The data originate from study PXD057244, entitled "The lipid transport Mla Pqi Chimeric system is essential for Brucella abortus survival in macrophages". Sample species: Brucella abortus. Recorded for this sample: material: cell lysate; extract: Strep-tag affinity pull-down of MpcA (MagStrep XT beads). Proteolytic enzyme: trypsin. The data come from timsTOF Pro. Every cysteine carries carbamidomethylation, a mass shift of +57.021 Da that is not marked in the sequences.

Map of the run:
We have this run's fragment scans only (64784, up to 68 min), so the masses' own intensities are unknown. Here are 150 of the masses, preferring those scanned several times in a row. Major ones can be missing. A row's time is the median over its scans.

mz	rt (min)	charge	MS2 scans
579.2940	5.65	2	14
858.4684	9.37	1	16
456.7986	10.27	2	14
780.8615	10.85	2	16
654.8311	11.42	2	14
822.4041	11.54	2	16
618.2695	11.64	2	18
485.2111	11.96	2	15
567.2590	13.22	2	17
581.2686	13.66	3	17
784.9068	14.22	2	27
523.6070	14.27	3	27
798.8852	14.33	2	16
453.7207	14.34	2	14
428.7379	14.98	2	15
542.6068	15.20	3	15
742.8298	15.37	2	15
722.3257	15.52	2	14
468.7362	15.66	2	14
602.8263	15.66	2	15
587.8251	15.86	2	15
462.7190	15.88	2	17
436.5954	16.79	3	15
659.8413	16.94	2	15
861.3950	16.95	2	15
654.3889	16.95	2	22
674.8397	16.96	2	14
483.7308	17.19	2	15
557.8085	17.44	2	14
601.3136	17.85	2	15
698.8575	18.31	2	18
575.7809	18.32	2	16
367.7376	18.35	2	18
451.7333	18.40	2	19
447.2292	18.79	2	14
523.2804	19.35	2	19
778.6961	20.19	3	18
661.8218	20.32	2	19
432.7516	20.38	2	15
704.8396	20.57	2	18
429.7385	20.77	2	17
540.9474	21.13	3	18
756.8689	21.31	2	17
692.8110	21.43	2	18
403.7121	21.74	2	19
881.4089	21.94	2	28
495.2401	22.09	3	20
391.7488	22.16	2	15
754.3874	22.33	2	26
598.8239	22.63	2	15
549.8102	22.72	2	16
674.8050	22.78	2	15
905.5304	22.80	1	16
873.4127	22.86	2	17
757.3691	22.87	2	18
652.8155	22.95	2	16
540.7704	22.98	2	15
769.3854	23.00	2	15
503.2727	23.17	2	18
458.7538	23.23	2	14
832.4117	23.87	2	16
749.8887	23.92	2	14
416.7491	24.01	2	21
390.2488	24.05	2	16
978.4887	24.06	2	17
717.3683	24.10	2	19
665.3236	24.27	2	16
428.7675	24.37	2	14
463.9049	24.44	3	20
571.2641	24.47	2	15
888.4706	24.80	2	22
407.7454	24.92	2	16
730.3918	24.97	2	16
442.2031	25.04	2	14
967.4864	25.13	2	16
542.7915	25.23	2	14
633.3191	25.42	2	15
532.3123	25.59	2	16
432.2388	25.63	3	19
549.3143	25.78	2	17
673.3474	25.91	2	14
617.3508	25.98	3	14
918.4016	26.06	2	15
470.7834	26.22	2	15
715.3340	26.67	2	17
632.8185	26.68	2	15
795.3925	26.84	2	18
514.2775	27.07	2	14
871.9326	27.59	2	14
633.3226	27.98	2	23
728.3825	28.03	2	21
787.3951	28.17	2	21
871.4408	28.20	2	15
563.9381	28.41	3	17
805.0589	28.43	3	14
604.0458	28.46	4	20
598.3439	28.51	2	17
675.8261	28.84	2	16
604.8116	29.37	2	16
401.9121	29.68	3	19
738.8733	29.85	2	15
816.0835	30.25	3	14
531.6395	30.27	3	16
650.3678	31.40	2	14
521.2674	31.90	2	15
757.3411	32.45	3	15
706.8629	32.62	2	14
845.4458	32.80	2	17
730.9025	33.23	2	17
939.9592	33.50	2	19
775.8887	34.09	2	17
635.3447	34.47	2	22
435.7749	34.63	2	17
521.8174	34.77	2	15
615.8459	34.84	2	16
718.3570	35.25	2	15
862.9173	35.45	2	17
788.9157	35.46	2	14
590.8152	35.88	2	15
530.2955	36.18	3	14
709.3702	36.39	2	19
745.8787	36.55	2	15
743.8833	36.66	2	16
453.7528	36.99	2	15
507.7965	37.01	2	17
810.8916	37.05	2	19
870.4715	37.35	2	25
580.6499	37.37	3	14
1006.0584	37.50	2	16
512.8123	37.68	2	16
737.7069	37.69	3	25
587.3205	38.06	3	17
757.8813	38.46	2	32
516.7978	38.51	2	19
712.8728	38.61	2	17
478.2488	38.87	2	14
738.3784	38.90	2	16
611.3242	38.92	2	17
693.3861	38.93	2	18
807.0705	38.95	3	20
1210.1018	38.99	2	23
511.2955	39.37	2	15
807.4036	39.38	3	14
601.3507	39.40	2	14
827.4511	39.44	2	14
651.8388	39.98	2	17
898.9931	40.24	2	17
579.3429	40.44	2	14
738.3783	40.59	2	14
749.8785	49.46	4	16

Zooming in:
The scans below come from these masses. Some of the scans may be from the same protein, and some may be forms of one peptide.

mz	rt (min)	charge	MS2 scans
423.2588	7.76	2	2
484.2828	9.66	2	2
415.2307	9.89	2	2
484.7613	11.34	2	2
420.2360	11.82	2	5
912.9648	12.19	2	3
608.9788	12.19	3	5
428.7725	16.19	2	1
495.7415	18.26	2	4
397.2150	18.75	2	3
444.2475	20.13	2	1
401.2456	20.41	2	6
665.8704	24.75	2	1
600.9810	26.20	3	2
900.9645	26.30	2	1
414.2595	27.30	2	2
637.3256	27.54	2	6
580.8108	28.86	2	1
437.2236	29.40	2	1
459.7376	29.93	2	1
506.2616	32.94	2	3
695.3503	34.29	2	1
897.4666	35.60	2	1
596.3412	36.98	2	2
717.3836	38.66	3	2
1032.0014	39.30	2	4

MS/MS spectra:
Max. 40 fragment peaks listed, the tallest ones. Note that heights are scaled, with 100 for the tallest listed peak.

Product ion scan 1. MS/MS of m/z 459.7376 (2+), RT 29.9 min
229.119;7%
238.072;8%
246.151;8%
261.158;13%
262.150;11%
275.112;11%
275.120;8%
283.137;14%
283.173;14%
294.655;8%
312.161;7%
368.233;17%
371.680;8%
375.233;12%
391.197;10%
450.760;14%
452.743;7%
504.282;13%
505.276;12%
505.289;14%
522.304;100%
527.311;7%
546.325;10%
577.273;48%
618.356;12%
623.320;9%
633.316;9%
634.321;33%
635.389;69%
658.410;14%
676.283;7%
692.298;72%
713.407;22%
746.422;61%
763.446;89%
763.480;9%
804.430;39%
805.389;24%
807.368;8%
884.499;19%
Proposed peptides:
#1 ILDWTDR | 98%
Protein: Beta-ketoacyl-[acyl-carrier-protein] synthase III (fabH, Q57DX4)
Interpreted peaks:
mz,ion
391.197,y3
577.273,y4
692.298,y5
805.389,y6
Probably co-isolated: GPQIFLSR/2 at m/z 459.26, with y2 262.150, y3 375.233, y4 522.304, y5 635.389, y6 763.446

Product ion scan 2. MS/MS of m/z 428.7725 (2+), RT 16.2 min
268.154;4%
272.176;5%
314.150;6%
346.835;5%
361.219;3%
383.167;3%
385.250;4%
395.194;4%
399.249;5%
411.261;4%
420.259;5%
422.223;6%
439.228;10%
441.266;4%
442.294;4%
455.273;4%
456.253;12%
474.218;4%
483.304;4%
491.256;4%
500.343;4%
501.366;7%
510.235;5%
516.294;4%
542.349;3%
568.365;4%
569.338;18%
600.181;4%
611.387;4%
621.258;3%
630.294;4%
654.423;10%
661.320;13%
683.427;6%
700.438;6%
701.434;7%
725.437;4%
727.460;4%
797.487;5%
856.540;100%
Proposed peptides:
#1 RAEVLLR | 50%
Protein: Hypothetical protease (BruAb2_0203, Q579N7), if the peptide is right
Interpreted peaks:
mz,ion
420.259,precursor-NH3(2+)
439.228,b4-NH3
456.253,b4
569.338,b5
611.387,y5-H2O
700.438,y6
856.540,precursor

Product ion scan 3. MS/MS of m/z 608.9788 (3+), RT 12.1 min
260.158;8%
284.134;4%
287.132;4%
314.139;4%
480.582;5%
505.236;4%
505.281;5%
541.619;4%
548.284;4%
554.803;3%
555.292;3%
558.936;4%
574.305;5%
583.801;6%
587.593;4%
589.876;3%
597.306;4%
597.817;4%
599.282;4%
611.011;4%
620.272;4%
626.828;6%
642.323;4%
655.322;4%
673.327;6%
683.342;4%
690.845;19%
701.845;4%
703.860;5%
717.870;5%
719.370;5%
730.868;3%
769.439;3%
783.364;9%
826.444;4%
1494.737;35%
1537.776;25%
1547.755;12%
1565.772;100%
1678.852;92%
Proposed peptides:
#1 KKPNAPANDASASGAGGAIQ | 90%
Protein: Hypothetical protease (BruAb2_0203, Q579N7)
Interpreted peaks:
mz,ion
260.158,y2
574.305,b12-H2O(2+)
626.828,b13(2+)
642.323,y8-H2O
655.322,b14(2+)
690.845,b15(2+)
719.370,b16(2+)
1494.737,b17
1537.776,a18
1547.755,b18-H2O
1565.772,b18
1678.852,b19

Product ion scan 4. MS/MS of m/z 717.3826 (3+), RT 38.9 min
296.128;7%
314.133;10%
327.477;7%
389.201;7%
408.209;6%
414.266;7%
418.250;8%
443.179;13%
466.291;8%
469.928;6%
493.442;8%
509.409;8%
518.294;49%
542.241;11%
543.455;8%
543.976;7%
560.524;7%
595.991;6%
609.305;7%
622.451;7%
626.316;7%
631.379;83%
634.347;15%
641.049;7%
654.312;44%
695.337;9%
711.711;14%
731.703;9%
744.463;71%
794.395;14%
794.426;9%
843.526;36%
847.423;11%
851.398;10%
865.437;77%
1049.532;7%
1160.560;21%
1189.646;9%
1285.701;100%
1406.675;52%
Proposed peptides:
#1 EEAKPAPAAPSEEVLLTEIR | 90%
Protein: Large-conductance mechanosensitive channel (mscL, Q57F40)
Interpreted peaks:
mz,ion
314.133,PSE internal
443.179,PSEE internal
518.294,y4
626.316,b6
631.379,y5
634.347,y11-H2O(2+)
654.312,b13(2+)
695.337,b14-NH3(2+)
711.711,precursor-NH3(3+)
744.463,y6
794.395,b8
843.526,y7
847.423,b9-H2O
865.437,b9
1049.532,b11
1160.560,b12-H2O
1285.701,y11
1406.675,b14

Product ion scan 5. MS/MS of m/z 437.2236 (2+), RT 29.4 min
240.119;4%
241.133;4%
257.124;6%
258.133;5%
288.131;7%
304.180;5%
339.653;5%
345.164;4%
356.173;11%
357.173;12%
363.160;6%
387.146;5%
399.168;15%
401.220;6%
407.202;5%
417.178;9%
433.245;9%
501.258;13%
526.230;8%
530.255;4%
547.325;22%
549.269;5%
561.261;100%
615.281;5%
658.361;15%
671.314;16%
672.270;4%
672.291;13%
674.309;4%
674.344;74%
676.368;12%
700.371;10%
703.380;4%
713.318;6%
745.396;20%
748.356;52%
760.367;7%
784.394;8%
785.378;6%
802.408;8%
Proposed peptides: unknown

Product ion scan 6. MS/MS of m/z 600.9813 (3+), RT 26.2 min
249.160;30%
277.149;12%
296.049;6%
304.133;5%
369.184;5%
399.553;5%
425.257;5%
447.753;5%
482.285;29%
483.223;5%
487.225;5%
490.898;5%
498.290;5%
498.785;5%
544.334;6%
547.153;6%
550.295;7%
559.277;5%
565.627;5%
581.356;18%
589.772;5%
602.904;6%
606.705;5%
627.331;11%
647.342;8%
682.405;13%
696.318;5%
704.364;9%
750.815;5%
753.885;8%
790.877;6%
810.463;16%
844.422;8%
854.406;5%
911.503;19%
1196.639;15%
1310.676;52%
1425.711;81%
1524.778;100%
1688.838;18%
Proposed peptides:
#1 LYVDGGPSTTQTVGHLR | 99%
Protein: Beta-ketoacyl-[acyl-carrier-protein] synthase III (fabH, Q57DX4)
Interpreted peaks:
mz,ion
249.160,a2
425.257,y3
482.285,y4
550.295,y10(2+)
581.356,y5
627.331,y12(2+)
647.342,y13-NH3(2+)
682.405,y6
704.364,y14-H2O(2+)
753.885,y15-H2O(2+)
810.463,y7
844.422,y16(2+)
911.503,y8
1196.639,y11
1310.676,y13
1425.711,y14
1524.778,y15

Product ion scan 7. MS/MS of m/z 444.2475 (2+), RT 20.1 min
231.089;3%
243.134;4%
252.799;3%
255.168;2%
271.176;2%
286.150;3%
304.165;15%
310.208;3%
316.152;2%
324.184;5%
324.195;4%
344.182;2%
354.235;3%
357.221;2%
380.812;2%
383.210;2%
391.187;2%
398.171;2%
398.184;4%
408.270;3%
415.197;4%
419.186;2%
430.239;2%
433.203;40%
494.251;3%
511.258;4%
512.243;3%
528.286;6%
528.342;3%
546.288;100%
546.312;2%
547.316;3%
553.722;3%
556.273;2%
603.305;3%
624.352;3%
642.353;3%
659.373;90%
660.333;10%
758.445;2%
Proposed peptides:
#1 EVILEER | 99%
Protein: Hypothetical protease (BruAb2_0203, Q579N7)
Interpreted peaks:
mz,ion
243.134,LE internal
286.150,y2-H2O
304.165,y2
324.195,b3-H2O
415.197,y3-H2O
433.203,y3
528.286,y4-H2O
546.288,y4
642.353,y5-NH3
659.373,y5
758.445,y6

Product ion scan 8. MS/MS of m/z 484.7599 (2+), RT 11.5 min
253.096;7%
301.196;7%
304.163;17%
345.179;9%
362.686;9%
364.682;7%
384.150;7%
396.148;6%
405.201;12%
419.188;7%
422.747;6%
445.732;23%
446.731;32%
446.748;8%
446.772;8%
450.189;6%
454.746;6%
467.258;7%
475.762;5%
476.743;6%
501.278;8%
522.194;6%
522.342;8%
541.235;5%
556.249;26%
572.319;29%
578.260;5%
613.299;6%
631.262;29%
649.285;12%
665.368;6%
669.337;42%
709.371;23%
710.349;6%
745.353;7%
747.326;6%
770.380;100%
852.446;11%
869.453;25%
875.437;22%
Proposed peptides:
#1 VVTLHDER | 99%
Protein: Hypothetical protease (BruAb2_0203, Q579N7)
Interpreted peaks:
mz,ion
304.163,y2
419.188,y3
475.762,precursor-H2O(2+)
556.249,y4
665.368,b6
669.337,y5
770.380,y6
869.453,y7

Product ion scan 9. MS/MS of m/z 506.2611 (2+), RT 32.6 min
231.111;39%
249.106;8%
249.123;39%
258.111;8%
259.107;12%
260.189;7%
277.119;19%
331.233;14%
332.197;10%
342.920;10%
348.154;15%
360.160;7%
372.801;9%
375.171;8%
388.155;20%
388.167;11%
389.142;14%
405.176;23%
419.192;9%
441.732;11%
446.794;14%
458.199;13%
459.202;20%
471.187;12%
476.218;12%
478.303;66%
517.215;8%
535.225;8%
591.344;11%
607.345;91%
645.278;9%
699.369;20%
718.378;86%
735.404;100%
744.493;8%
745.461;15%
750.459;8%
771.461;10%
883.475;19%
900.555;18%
Proposed peptides:
#1 EFQEFALK | 99%
Protein: Large-conductance mechanosensitive channel (mscL, Q57F40)
Interpreted peaks:
mz,ion
249.123,a2
258.111,QE internal
259.107,b2-H2O
277.119,b2
331.233,y3
332.197,FAL internal
348.154,EFA internal
388.155,b3-NH3
405.176,b3
476.218,QEFA internal
478.303,y4
607.345,y5
718.378,y6-NH3
735.404,y6

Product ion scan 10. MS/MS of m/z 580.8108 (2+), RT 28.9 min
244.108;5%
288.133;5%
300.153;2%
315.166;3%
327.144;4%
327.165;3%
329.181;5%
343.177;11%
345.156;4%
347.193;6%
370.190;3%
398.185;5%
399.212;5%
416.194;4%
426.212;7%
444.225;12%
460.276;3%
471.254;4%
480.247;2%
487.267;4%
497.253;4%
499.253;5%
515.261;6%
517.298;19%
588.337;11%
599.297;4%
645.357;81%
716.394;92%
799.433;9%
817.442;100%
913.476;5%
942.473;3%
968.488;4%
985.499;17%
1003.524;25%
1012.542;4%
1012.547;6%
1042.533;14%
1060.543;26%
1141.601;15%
Proposed peptides: none found
Seems to contain ions of: VGWTAGAGLEAK/2 at m/z 580.31, with b3 343.177, y3 347.193, b4 444.225, y4 460.276, b5 515.261, y5 517.298, y6 588.337, y7 645.357, y8 716.394, y9 817.442, b10 942.473, y10 1003.524, y11 1060.543

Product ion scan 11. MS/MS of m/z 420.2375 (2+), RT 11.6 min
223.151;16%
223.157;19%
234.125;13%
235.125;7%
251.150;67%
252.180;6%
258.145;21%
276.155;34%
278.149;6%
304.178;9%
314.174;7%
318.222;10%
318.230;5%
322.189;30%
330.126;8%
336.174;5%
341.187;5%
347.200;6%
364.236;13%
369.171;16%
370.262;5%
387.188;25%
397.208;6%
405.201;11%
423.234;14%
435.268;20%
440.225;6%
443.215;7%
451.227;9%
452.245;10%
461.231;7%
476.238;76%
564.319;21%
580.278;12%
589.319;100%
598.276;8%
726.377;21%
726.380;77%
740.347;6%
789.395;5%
Proposed peptides:
#1 LHIAEEK | 99%
Protein: Beta-ketoacyl-[acyl-carrier-protein] synthase III (fabH, Q57DX4)
Interpreted peaks:
mz,ion
223.157,a2
251.150,b2
258.145,y2-H2O
276.155,y2
322.189,HIA internal
364.236,b3
387.188,y3-H2O
405.201,y3
435.268,b4
443.215,IAEE internal
451.227,HIAE internal
476.238,y4
564.319,b5
589.319,y5
726.377,y6

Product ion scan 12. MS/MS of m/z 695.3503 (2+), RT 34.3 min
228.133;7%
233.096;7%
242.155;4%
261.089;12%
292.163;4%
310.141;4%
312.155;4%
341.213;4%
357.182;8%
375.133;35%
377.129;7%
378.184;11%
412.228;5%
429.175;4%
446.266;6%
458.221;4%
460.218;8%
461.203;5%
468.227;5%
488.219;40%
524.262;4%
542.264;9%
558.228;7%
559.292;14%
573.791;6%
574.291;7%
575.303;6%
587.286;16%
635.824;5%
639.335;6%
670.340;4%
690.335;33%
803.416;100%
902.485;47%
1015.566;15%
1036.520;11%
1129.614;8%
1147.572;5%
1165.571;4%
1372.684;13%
Proposed peptides:
#1 MENLVLDEEAVK | 99%
Protein: Hypothetical protease (BruAb2_0203, Q579N7)
Interpreted peaks:
mz,ion
228.133,NL internal
233.096,a2
261.089,b2
375.133,b3
446.266,y4
488.219,b4
559.292,a5
575.303,y5
587.286,b5
690.335,y6
803.416,y7
902.485,y8
1015.566,y9
1129.614,y10

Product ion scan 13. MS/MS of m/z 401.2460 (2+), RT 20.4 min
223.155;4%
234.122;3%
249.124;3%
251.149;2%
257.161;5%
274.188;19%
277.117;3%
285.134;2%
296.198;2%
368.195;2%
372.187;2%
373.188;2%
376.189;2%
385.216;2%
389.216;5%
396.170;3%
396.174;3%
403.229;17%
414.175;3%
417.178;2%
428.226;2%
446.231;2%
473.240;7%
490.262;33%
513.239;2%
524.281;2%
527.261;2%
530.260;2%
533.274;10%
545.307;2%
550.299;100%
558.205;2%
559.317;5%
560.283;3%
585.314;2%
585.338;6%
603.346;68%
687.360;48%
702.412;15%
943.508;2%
Proposed peptides:
#1 VVITVDR | 70%
#2 VVITDVR | 25%
The peaks leave doubt about the order of one residue pair.
Protein: Beta-ketoacyl-[acyl-carrier-protein] synthase III (fabH, Q57DX4), if the peptide is right
Interpreted peaks under the best match:
mz,ion
372.187,y3-NH3
389.216,y3
473.240,y4-NH3
490.262,y4
585.338,y5-H2O
603.346,y5
702.412,y6

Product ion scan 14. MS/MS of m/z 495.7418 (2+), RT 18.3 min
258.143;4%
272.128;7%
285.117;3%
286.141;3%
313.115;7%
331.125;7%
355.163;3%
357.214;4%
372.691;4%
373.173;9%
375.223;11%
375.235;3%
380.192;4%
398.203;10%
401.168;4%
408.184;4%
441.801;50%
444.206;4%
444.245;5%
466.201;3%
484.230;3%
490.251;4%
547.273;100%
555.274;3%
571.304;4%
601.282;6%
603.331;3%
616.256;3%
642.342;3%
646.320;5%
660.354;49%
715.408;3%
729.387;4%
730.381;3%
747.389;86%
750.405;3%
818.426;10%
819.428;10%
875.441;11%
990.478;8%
Proposed peptides:
#1 N[+0.9840]GASLGDVEK | 99%
Protein: Hypothetical protease (BruAb2_0203, Q579N7)
Interpreted peaks:
mz,ion
258.143,y2-H2O
286.141,LGD internal
313.115,b4-H2O
331.125,b4
357.214,y3-H2O
373.173,SLGD internal
375.223,y3
401.168,GDVE internal
444.206,b5
490.251,y4
547.273,y5
616.256,b7
642.342,y6-H2O
660.354,y6
729.387,y7-H2O
747.389,y7
818.426,y8
819.428,y8 M+1
875.441,y9
990.478,precursor

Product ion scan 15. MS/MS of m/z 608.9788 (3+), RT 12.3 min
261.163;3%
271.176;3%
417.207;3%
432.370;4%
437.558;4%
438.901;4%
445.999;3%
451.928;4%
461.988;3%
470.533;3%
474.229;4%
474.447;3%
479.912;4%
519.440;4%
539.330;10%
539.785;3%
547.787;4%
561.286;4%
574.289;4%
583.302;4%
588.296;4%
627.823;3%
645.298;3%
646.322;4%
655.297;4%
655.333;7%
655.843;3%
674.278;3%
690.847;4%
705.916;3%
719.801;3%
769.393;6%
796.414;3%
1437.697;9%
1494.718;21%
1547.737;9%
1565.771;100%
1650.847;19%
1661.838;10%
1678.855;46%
The same precursor as scan 3 and at about the same time. Shared peaks include that scan's b14(2+), b15(2+), b17, b18 and b19.
Proposed peptides:
#1 KKPNAPANDASASGAGGAIQ | 90%
Protein: Hypothetical protease (BruAb2_0203, Q579N7)
Interpreted peaks:
mz,ion
261.163,b5-H2O(2+)
539.330,b5
547.787,b11(2+)
574.289,b12-H2O(2+)
583.302,b12(2+)
646.322,b14-H2O(2+)
655.333,b14(2+)
690.847,b15(2+)
1437.697,b16
1494.718,b17
1547.737,b18-H2O
1565.771,b18
1650.847,a19
1661.838,b19-NH3
1678.855,b19

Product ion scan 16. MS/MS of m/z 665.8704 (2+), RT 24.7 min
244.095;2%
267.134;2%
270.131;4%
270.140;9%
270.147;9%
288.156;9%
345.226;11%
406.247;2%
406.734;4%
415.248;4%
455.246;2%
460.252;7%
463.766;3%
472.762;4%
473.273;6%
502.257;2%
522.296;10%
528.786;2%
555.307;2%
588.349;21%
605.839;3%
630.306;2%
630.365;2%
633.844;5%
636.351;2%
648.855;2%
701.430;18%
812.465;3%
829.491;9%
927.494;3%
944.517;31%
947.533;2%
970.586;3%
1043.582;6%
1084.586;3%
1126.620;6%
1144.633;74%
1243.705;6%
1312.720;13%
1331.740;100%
Proposed peptides:
#1 SVTVDQIKDVAR | 99%
Protein: Hypothetical protease (BruAb2_0203, Q579N7)
Interpreted peaks:
mz,ion
244.095,DQ internal
270.147,b3-H2O
288.156,b3
345.226,y3
406.247,y7-H2O(2+)
406.734,y7-NH3(2+)
415.248,y7(2+)
460.252,y4
472.762,y8(2+)
522.296,y9(2+)
588.349,y5
630.306,b6
701.430,y6
812.465,y7-NH3
829.491,y7
927.494,y8-NH3
944.517,y8
1043.582,y9
1126.620,y10-H2O
1144.633,y10
1243.705,y11

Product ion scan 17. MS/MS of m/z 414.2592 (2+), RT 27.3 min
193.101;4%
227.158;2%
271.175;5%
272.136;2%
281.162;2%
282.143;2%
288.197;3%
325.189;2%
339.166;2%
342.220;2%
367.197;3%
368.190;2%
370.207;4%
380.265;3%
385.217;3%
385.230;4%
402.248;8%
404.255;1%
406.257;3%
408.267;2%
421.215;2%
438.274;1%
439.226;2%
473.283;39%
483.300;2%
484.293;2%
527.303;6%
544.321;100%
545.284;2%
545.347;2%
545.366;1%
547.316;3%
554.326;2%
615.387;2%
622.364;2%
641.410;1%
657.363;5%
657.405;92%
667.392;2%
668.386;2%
Proposed peptides:
#1 GILAANLR | 99%
Protein: Beta-ketoacyl-[acyl-carrier-protein] synthase III (fabH, Q57DX4)
Interpreted peaks:
mz,ion
271.175,y2-NH3
370.207,LAAN internal
385.217,y3-NH3
402.248,y3
408.267,b5-H2O
473.283,y4
527.303,y5-NH3
544.321,y5
657.405,y6

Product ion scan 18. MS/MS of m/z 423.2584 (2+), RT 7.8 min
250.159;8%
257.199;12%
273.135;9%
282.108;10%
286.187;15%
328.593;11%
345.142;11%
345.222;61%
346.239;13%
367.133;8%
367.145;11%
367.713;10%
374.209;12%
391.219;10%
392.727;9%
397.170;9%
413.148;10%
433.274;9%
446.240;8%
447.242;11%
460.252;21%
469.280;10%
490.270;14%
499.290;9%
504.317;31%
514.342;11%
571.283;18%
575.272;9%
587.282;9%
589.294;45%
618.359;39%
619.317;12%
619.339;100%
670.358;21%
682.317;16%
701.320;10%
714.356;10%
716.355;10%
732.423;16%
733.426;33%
Proposed peptides:
#1 IIDASAKK | 98%
Protein: Beta-ketoacyl-[acyl-carrier-protein] synthase III (fabH, Q57DX4)
Interpreted peaks:
mz,ion
257.199,y2-H2O
345.142,DASA internal
346.239,y3
433.274,y4
504.317,y5
619.339,y6
732.423,y7

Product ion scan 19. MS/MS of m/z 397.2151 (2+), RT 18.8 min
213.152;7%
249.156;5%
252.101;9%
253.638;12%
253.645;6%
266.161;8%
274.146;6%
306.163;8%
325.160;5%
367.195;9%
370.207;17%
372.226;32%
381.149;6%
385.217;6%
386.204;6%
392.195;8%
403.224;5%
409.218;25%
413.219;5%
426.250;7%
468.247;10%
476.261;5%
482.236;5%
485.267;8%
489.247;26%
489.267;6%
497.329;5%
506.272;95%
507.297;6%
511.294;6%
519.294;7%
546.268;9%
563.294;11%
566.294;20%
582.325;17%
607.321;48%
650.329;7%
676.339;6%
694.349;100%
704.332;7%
Proposed peptides:
#1 VSTPSFR | 98%
Protein: Hypothetical protease (BruAb2_0203, Q579N7)
Interpreted peaks:
mz,ion
253.638,y4(2+)
367.195,b4-H2O
392.195,y3-NH3
409.218,y3
489.247,y4-NH3
506.272,y4
607.321,y5
676.339,y6-H2O
694.349,y6

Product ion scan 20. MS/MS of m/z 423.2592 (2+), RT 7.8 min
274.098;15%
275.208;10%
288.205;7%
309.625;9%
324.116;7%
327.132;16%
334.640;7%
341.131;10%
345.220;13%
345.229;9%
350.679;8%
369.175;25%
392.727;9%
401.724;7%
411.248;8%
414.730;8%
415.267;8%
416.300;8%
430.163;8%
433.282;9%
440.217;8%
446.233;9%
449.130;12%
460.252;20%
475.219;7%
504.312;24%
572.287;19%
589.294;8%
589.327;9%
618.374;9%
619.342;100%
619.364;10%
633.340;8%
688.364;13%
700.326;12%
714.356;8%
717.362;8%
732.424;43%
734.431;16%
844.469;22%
Same precursor as scan 18 and at about the same time. Recurring here: that scan's y4, y5, y6 and y7.
Proposed peptides:
#1 IIDASAKK | 99%
Protein: Beta-ketoacyl-[acyl-carrier-protein] synthase III (fabH, Q57DX4)
Interpreted peaks:
mz,ion
275.208,y2
415.267,y4-H2O
433.282,y4
504.312,y5
619.342,y6
732.424,y7

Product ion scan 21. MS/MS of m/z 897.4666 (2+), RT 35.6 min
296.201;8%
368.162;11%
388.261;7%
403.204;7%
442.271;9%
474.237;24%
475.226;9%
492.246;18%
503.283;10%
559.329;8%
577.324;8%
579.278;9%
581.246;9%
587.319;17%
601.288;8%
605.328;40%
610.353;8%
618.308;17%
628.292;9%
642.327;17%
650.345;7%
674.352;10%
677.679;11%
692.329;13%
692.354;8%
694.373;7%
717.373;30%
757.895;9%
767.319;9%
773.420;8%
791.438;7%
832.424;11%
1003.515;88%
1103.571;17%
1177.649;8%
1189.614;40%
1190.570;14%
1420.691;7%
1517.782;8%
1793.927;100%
Proposed peptides:
#1 IYGSALSVGQTVDDIQK | 99%
Protein: Hypothetical protease (BruAb2_0203, Q579N7)
Interpreted peaks:
mz,ion
388.261,y3
403.204,b4-H2O
474.237,b5-H2O
492.246,b5
503.283,y4
587.319,b6-H2O
601.288,y5-NH3
605.328,b6
618.308,y5
674.352,b7-H2O
692.354,b7
717.373,y6
773.420,b8-H2O
791.438,b8
832.424,y16-NH3(2+)
1003.515,y9
1189.614,y11
1517.782,y15
1793.927,precursor

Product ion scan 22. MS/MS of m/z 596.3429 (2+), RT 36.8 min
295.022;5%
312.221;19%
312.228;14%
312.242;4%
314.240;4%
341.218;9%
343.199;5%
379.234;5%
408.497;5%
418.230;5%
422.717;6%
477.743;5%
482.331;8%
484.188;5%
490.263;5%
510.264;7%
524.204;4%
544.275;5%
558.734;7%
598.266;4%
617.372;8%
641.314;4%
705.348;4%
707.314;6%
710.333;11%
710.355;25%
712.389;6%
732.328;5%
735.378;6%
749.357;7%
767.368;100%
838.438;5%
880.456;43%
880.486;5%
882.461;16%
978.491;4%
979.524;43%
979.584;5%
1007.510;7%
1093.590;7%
Proposed peptides:
#1 VLVIGAETFSR | 99%
Protein: Beta-ketoacyl-[acyl-carrier-protein] synthase III (fabH, Q57DX4)
Interpreted peaks:
mz,ion
312.228,b3
341.218,VIGA internal
482.331,b5
490.263,y9(2+)
510.264,y4
710.355,y6
749.357,y7-H2O
767.368,y7
880.456,y8
979.524,y9

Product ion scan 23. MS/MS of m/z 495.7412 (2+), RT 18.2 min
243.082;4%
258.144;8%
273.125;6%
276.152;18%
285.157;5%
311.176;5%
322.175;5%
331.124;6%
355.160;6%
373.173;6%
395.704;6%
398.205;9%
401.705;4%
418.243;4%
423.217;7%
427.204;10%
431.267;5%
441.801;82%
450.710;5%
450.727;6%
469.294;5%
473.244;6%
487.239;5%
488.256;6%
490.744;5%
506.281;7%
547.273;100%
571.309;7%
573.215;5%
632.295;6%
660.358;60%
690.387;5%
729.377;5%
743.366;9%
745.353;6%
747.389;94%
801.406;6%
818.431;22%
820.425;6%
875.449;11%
Same precursor as scan 14 and at about the same time. Recurring here: that scan's b4, y5, y6, y7, y8 and y9.
Proposed peptides:
#1 N[+0.9840]GASLGDVEK | 98%
Protein: Hypothetical protease (BruAb2_0203, Q579N7)
Interpreted peaks:
mz,ion
258.144,y2-H2O
331.124,b4
373.173,SLGD internal
547.273,y5
660.358,y6
729.377,y7-H2O
747.389,y7
801.406,y8-NH3
818.431,y8
875.449,y9

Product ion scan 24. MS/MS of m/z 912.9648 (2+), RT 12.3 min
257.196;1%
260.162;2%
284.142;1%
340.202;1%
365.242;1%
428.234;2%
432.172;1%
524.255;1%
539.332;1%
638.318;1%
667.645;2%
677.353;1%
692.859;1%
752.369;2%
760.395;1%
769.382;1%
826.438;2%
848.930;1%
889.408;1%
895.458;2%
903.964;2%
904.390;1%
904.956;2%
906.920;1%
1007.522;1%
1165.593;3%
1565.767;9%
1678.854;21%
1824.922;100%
The same neutral mass as scan 3, in a different charge state and at about the same time. Recurring here: that scan's b18, b19 and y2.
Proposed peptides:
#1 KKPNAPANDASASGAGGAIQ | 90%
Protein: Hypothetical protease (BruAb2_0203, Q579N7)
Interpreted peaks:
mz,ion
257.196,b2
260.162,y2
539.332,b5
848.930,y19(2+)
903.964,precursor-H2O(2+)
1007.522,b10
1165.593,b12
1565.767,b18
1678.854,b19
1824.922,precursor

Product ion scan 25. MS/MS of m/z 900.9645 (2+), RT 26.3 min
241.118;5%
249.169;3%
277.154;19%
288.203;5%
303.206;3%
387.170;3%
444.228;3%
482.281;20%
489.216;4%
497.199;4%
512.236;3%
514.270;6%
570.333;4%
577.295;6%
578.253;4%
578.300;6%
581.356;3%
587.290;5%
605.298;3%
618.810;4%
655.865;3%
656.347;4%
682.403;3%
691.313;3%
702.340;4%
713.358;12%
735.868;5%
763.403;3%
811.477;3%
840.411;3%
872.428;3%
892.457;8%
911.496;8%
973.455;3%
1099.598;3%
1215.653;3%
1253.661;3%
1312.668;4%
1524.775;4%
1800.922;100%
The same neutral mass as scan 6, in a different charge state and at about the same time. Recurring here: that scan's y4, y5, y6, y8 and y15.
Proposed peptides:
#1 LYVDGGPSTTQTVGHLR | 99%
Protein: Beta-ketoacyl-[acyl-carrier-protein] synthase III (fabH, Q57DX4)
Interpreted peaks:
mz,ion
277.154,b2
288.203,y2
482.281,y4
577.295,a6
581.356,y5
587.290,b6-H2O
605.298,b6
618.810,y12-NH3(2+)
682.403,y6
702.340,b7
713.358,y14(2+)
872.428,b9-H2O
892.457,precursor-NH3(2+)
911.496,y8
973.455,b10-H2O
1099.598,y10
1253.661,y12
1524.775,y15
1800.922,precursor

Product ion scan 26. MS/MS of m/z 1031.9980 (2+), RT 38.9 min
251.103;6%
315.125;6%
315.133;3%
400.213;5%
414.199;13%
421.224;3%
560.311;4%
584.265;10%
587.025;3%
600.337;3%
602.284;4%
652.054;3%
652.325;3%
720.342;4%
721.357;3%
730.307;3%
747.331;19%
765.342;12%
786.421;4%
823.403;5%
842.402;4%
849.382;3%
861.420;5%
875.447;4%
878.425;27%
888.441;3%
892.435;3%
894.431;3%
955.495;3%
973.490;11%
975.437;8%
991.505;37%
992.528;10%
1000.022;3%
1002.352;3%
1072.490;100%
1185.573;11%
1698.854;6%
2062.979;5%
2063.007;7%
Proposed peptides:
#1 DQAVTSYLLPPDTEAESAR | 90%
Protein: Hypothetical protease (BruAb2_0203, Q579N7)
Interpreted peaks:
mz,ion
251.103,SY internal
315.133,b3
414.199,b4
584.265,b6-H2O
602.284,b6
747.331,b7-H2O
765.342,b7
878.425,b8
973.490,b9-H2O
975.437,y9
991.505,b9
1072.490,y10
1185.573,y11
2062.979,precursor

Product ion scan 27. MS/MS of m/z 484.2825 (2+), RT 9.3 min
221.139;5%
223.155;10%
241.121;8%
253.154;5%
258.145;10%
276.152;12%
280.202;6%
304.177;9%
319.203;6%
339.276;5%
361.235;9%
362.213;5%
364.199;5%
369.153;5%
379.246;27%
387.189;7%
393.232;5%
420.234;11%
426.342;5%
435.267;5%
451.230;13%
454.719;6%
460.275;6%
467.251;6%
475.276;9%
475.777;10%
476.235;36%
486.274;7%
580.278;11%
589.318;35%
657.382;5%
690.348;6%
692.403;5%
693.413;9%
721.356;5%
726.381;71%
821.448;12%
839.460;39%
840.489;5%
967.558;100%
Relative to scan 11, this peptide measures about 128.09 Da heavier. The peaks in common include that scan's y2, y4, y5 and y6. Moved by the same mass: scan 11's b2 to 379.246 (b3 here), b5 to 692.403 (b6 here).
Proposed peptides:
#1 KLHIAEEK | 99%
Protein: Beta-ketoacyl-[acyl-carrier-protein] synthase III (fabH, Q57DX4)
Interpreted peaks:
mz,ion
258.145,y2-H2O
276.152,y2
361.235,b3-H2O
362.213,b3-NH3
379.246,b3
387.189,y3-H2O
420.234,y7(2+)
451.230,HIAE internal
475.276,precursor-H2O(2+)
475.777,precursor-NH3(2+)
476.235,y4
589.318,y5
692.403,b6
726.381,y6
821.448,b7
839.460,y7
967.558,precursor

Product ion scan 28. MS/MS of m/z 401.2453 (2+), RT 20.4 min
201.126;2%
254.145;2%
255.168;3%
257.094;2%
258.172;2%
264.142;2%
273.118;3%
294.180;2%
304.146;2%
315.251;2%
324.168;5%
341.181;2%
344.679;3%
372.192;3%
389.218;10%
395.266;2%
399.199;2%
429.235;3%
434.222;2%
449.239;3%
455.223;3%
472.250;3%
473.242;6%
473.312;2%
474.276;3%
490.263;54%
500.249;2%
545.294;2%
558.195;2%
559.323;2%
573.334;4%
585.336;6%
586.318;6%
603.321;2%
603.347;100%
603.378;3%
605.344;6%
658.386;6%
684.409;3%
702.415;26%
Proposed peptides:
#1 VVITVDR | 99%
Protein: Beta-ketoacyl-[acyl-carrier-protein] synthase III (fabH, Q57DX4)
Interpreted peaks:
mz,ion
273.118,y2-NH3
372.192,y3-NH3
389.218,y3
395.266,b4-H2O
429.235,ITVD internal
472.250,y4-H2O
473.242,y4-NH3
490.263,y4
585.336,y5-H2O
586.318,y5-NH3
603.347,y5
684.409,y6-H2O
702.415,y6

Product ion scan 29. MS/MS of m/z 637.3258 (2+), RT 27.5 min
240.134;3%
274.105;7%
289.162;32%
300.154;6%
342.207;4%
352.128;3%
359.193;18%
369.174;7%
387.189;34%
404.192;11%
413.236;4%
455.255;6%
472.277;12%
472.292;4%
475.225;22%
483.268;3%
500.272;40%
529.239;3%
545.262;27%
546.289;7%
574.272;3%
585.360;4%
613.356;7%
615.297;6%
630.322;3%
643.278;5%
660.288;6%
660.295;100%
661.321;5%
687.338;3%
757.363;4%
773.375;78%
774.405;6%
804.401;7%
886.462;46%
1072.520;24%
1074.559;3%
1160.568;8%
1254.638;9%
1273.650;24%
Proposed peptides:
#1 IDTNAKGVADNR | 45%
Protein: Trimeric autotransporter adhesin YadA-like C-terminal membrane anchor domain-containing protein (BruAb1_1825, Q57B44), if the peptide is right
Interpreted peaks:
mz,ion
289.162,y2
404.192,y3
475.225,y4
1160.568,y11
1273.650,precursor

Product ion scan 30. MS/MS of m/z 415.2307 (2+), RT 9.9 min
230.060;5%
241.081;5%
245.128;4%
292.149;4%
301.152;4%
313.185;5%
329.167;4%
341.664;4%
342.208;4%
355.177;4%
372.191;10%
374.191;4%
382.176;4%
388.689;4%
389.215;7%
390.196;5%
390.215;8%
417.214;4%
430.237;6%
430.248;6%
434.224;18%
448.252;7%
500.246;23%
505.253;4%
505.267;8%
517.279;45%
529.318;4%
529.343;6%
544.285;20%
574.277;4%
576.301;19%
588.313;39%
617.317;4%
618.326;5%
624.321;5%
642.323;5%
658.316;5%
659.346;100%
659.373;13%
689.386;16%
Proposed peptides:
#1 AVAAQVDR | 98%
Protein: Hypothetical protease (BruAb2_0203, Q579N7)
Interpreted peaks:
mz,ion
313.185,b4
372.191,y3-NH3
389.215,y3
500.246,y4-NH3
517.279,y4
588.313,y5
642.323,y6-NH3
659.346,y6

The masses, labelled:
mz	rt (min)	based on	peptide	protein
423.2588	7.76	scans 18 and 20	IIDASAKK	fabH
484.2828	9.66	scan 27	KLHIAEEK	fabH
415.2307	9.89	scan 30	AVAAQVDR	Hypothetical protease (Q579N7)
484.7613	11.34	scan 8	VVTLHDER	Hypothetical protease (Q579N7)
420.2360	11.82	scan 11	LHIAEEK	fabH
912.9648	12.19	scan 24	KKPNAPANDASASGAGGAIQ	Hypothetical protease (Q579N7)
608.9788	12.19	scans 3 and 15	KKPNAPANDASASGAGGAIQ	Hypothetical protease (Q579N7)
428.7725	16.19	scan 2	RAEVLLR (only a guess)	Hypothetical protease (Q579N7), if the peptide is right
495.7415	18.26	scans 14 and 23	N[+0.9840]GASLGDVEK	Hypothetical protease (Q579N7)
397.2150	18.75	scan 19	VSTPSFR	Hypothetical protease (Q579N7)
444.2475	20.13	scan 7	EVILEER	Hypothetical protease (Q579N7)
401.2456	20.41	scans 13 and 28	VVITVDR	fabH
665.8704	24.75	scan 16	SVTVDQIKDVAR	Hypothetical protease (Q579N7)
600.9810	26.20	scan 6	LYVDGGPSTTQTVGHLR	fabH
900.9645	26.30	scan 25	LYVDGGPSTTQTVGHLR	fabH
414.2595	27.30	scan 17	GILAANLR	fabH
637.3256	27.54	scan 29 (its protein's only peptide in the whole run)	IDTNAKGVADNR (only a guess)	Trimeric autotransporter adhesin YadA-like C-terminal membrane anchor domain-containing protein (Q57B44), if the peptide is right (rests on one peptide)
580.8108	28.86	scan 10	unlabelled	-
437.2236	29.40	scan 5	unlabelled	-
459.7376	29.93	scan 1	ILDWTDR	fabH
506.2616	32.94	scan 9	EFQEFALK	mscL
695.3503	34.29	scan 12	MENLVLDEEAVK	Hypothetical protease (Q579N7)
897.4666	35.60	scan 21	IYGSALSVGQTVDDIQK	Hypothetical protease (Q579N7)
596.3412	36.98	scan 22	VLVIGAETFSR	fabH
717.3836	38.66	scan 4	EEAKPAPAAPSEEVLLTEIR	mscL
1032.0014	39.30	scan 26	DQAVTSYLLPPDTEAESAR	Hypothetical protease (Q579N7)

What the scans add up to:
- Scans 1, 6, 11, 17, 18, 20, 22, 25, 27 and 28: 8 peptides of Beta-ketoacyl-[acyl-carrier-protein] synthase III (fabH, Q57DX4). These scans cover residues 135-152, 180-187, 196-212 and 256-277 of its 323 residues. Scan 13 may belong here too.
- Scans 3, 7, 8, 12, 14, 15, 16, 19, 21, 23, 24, 26 and 30: 10 peptides of Hypothetical protease (BruAb2_0203, Q579N7). These scans cover residues 138-149, 153-159, 263-277, 353-370, 405-421, 428-439 and 445-483 of its 483 residues. Scan 2 may belong here too.
- Scans 4 and 9: 2 peptides of Large-conductance mechanosensitive channel (mscL, Q57F40). These scans cover residues 4-11 and 110-129 of its 138 residues.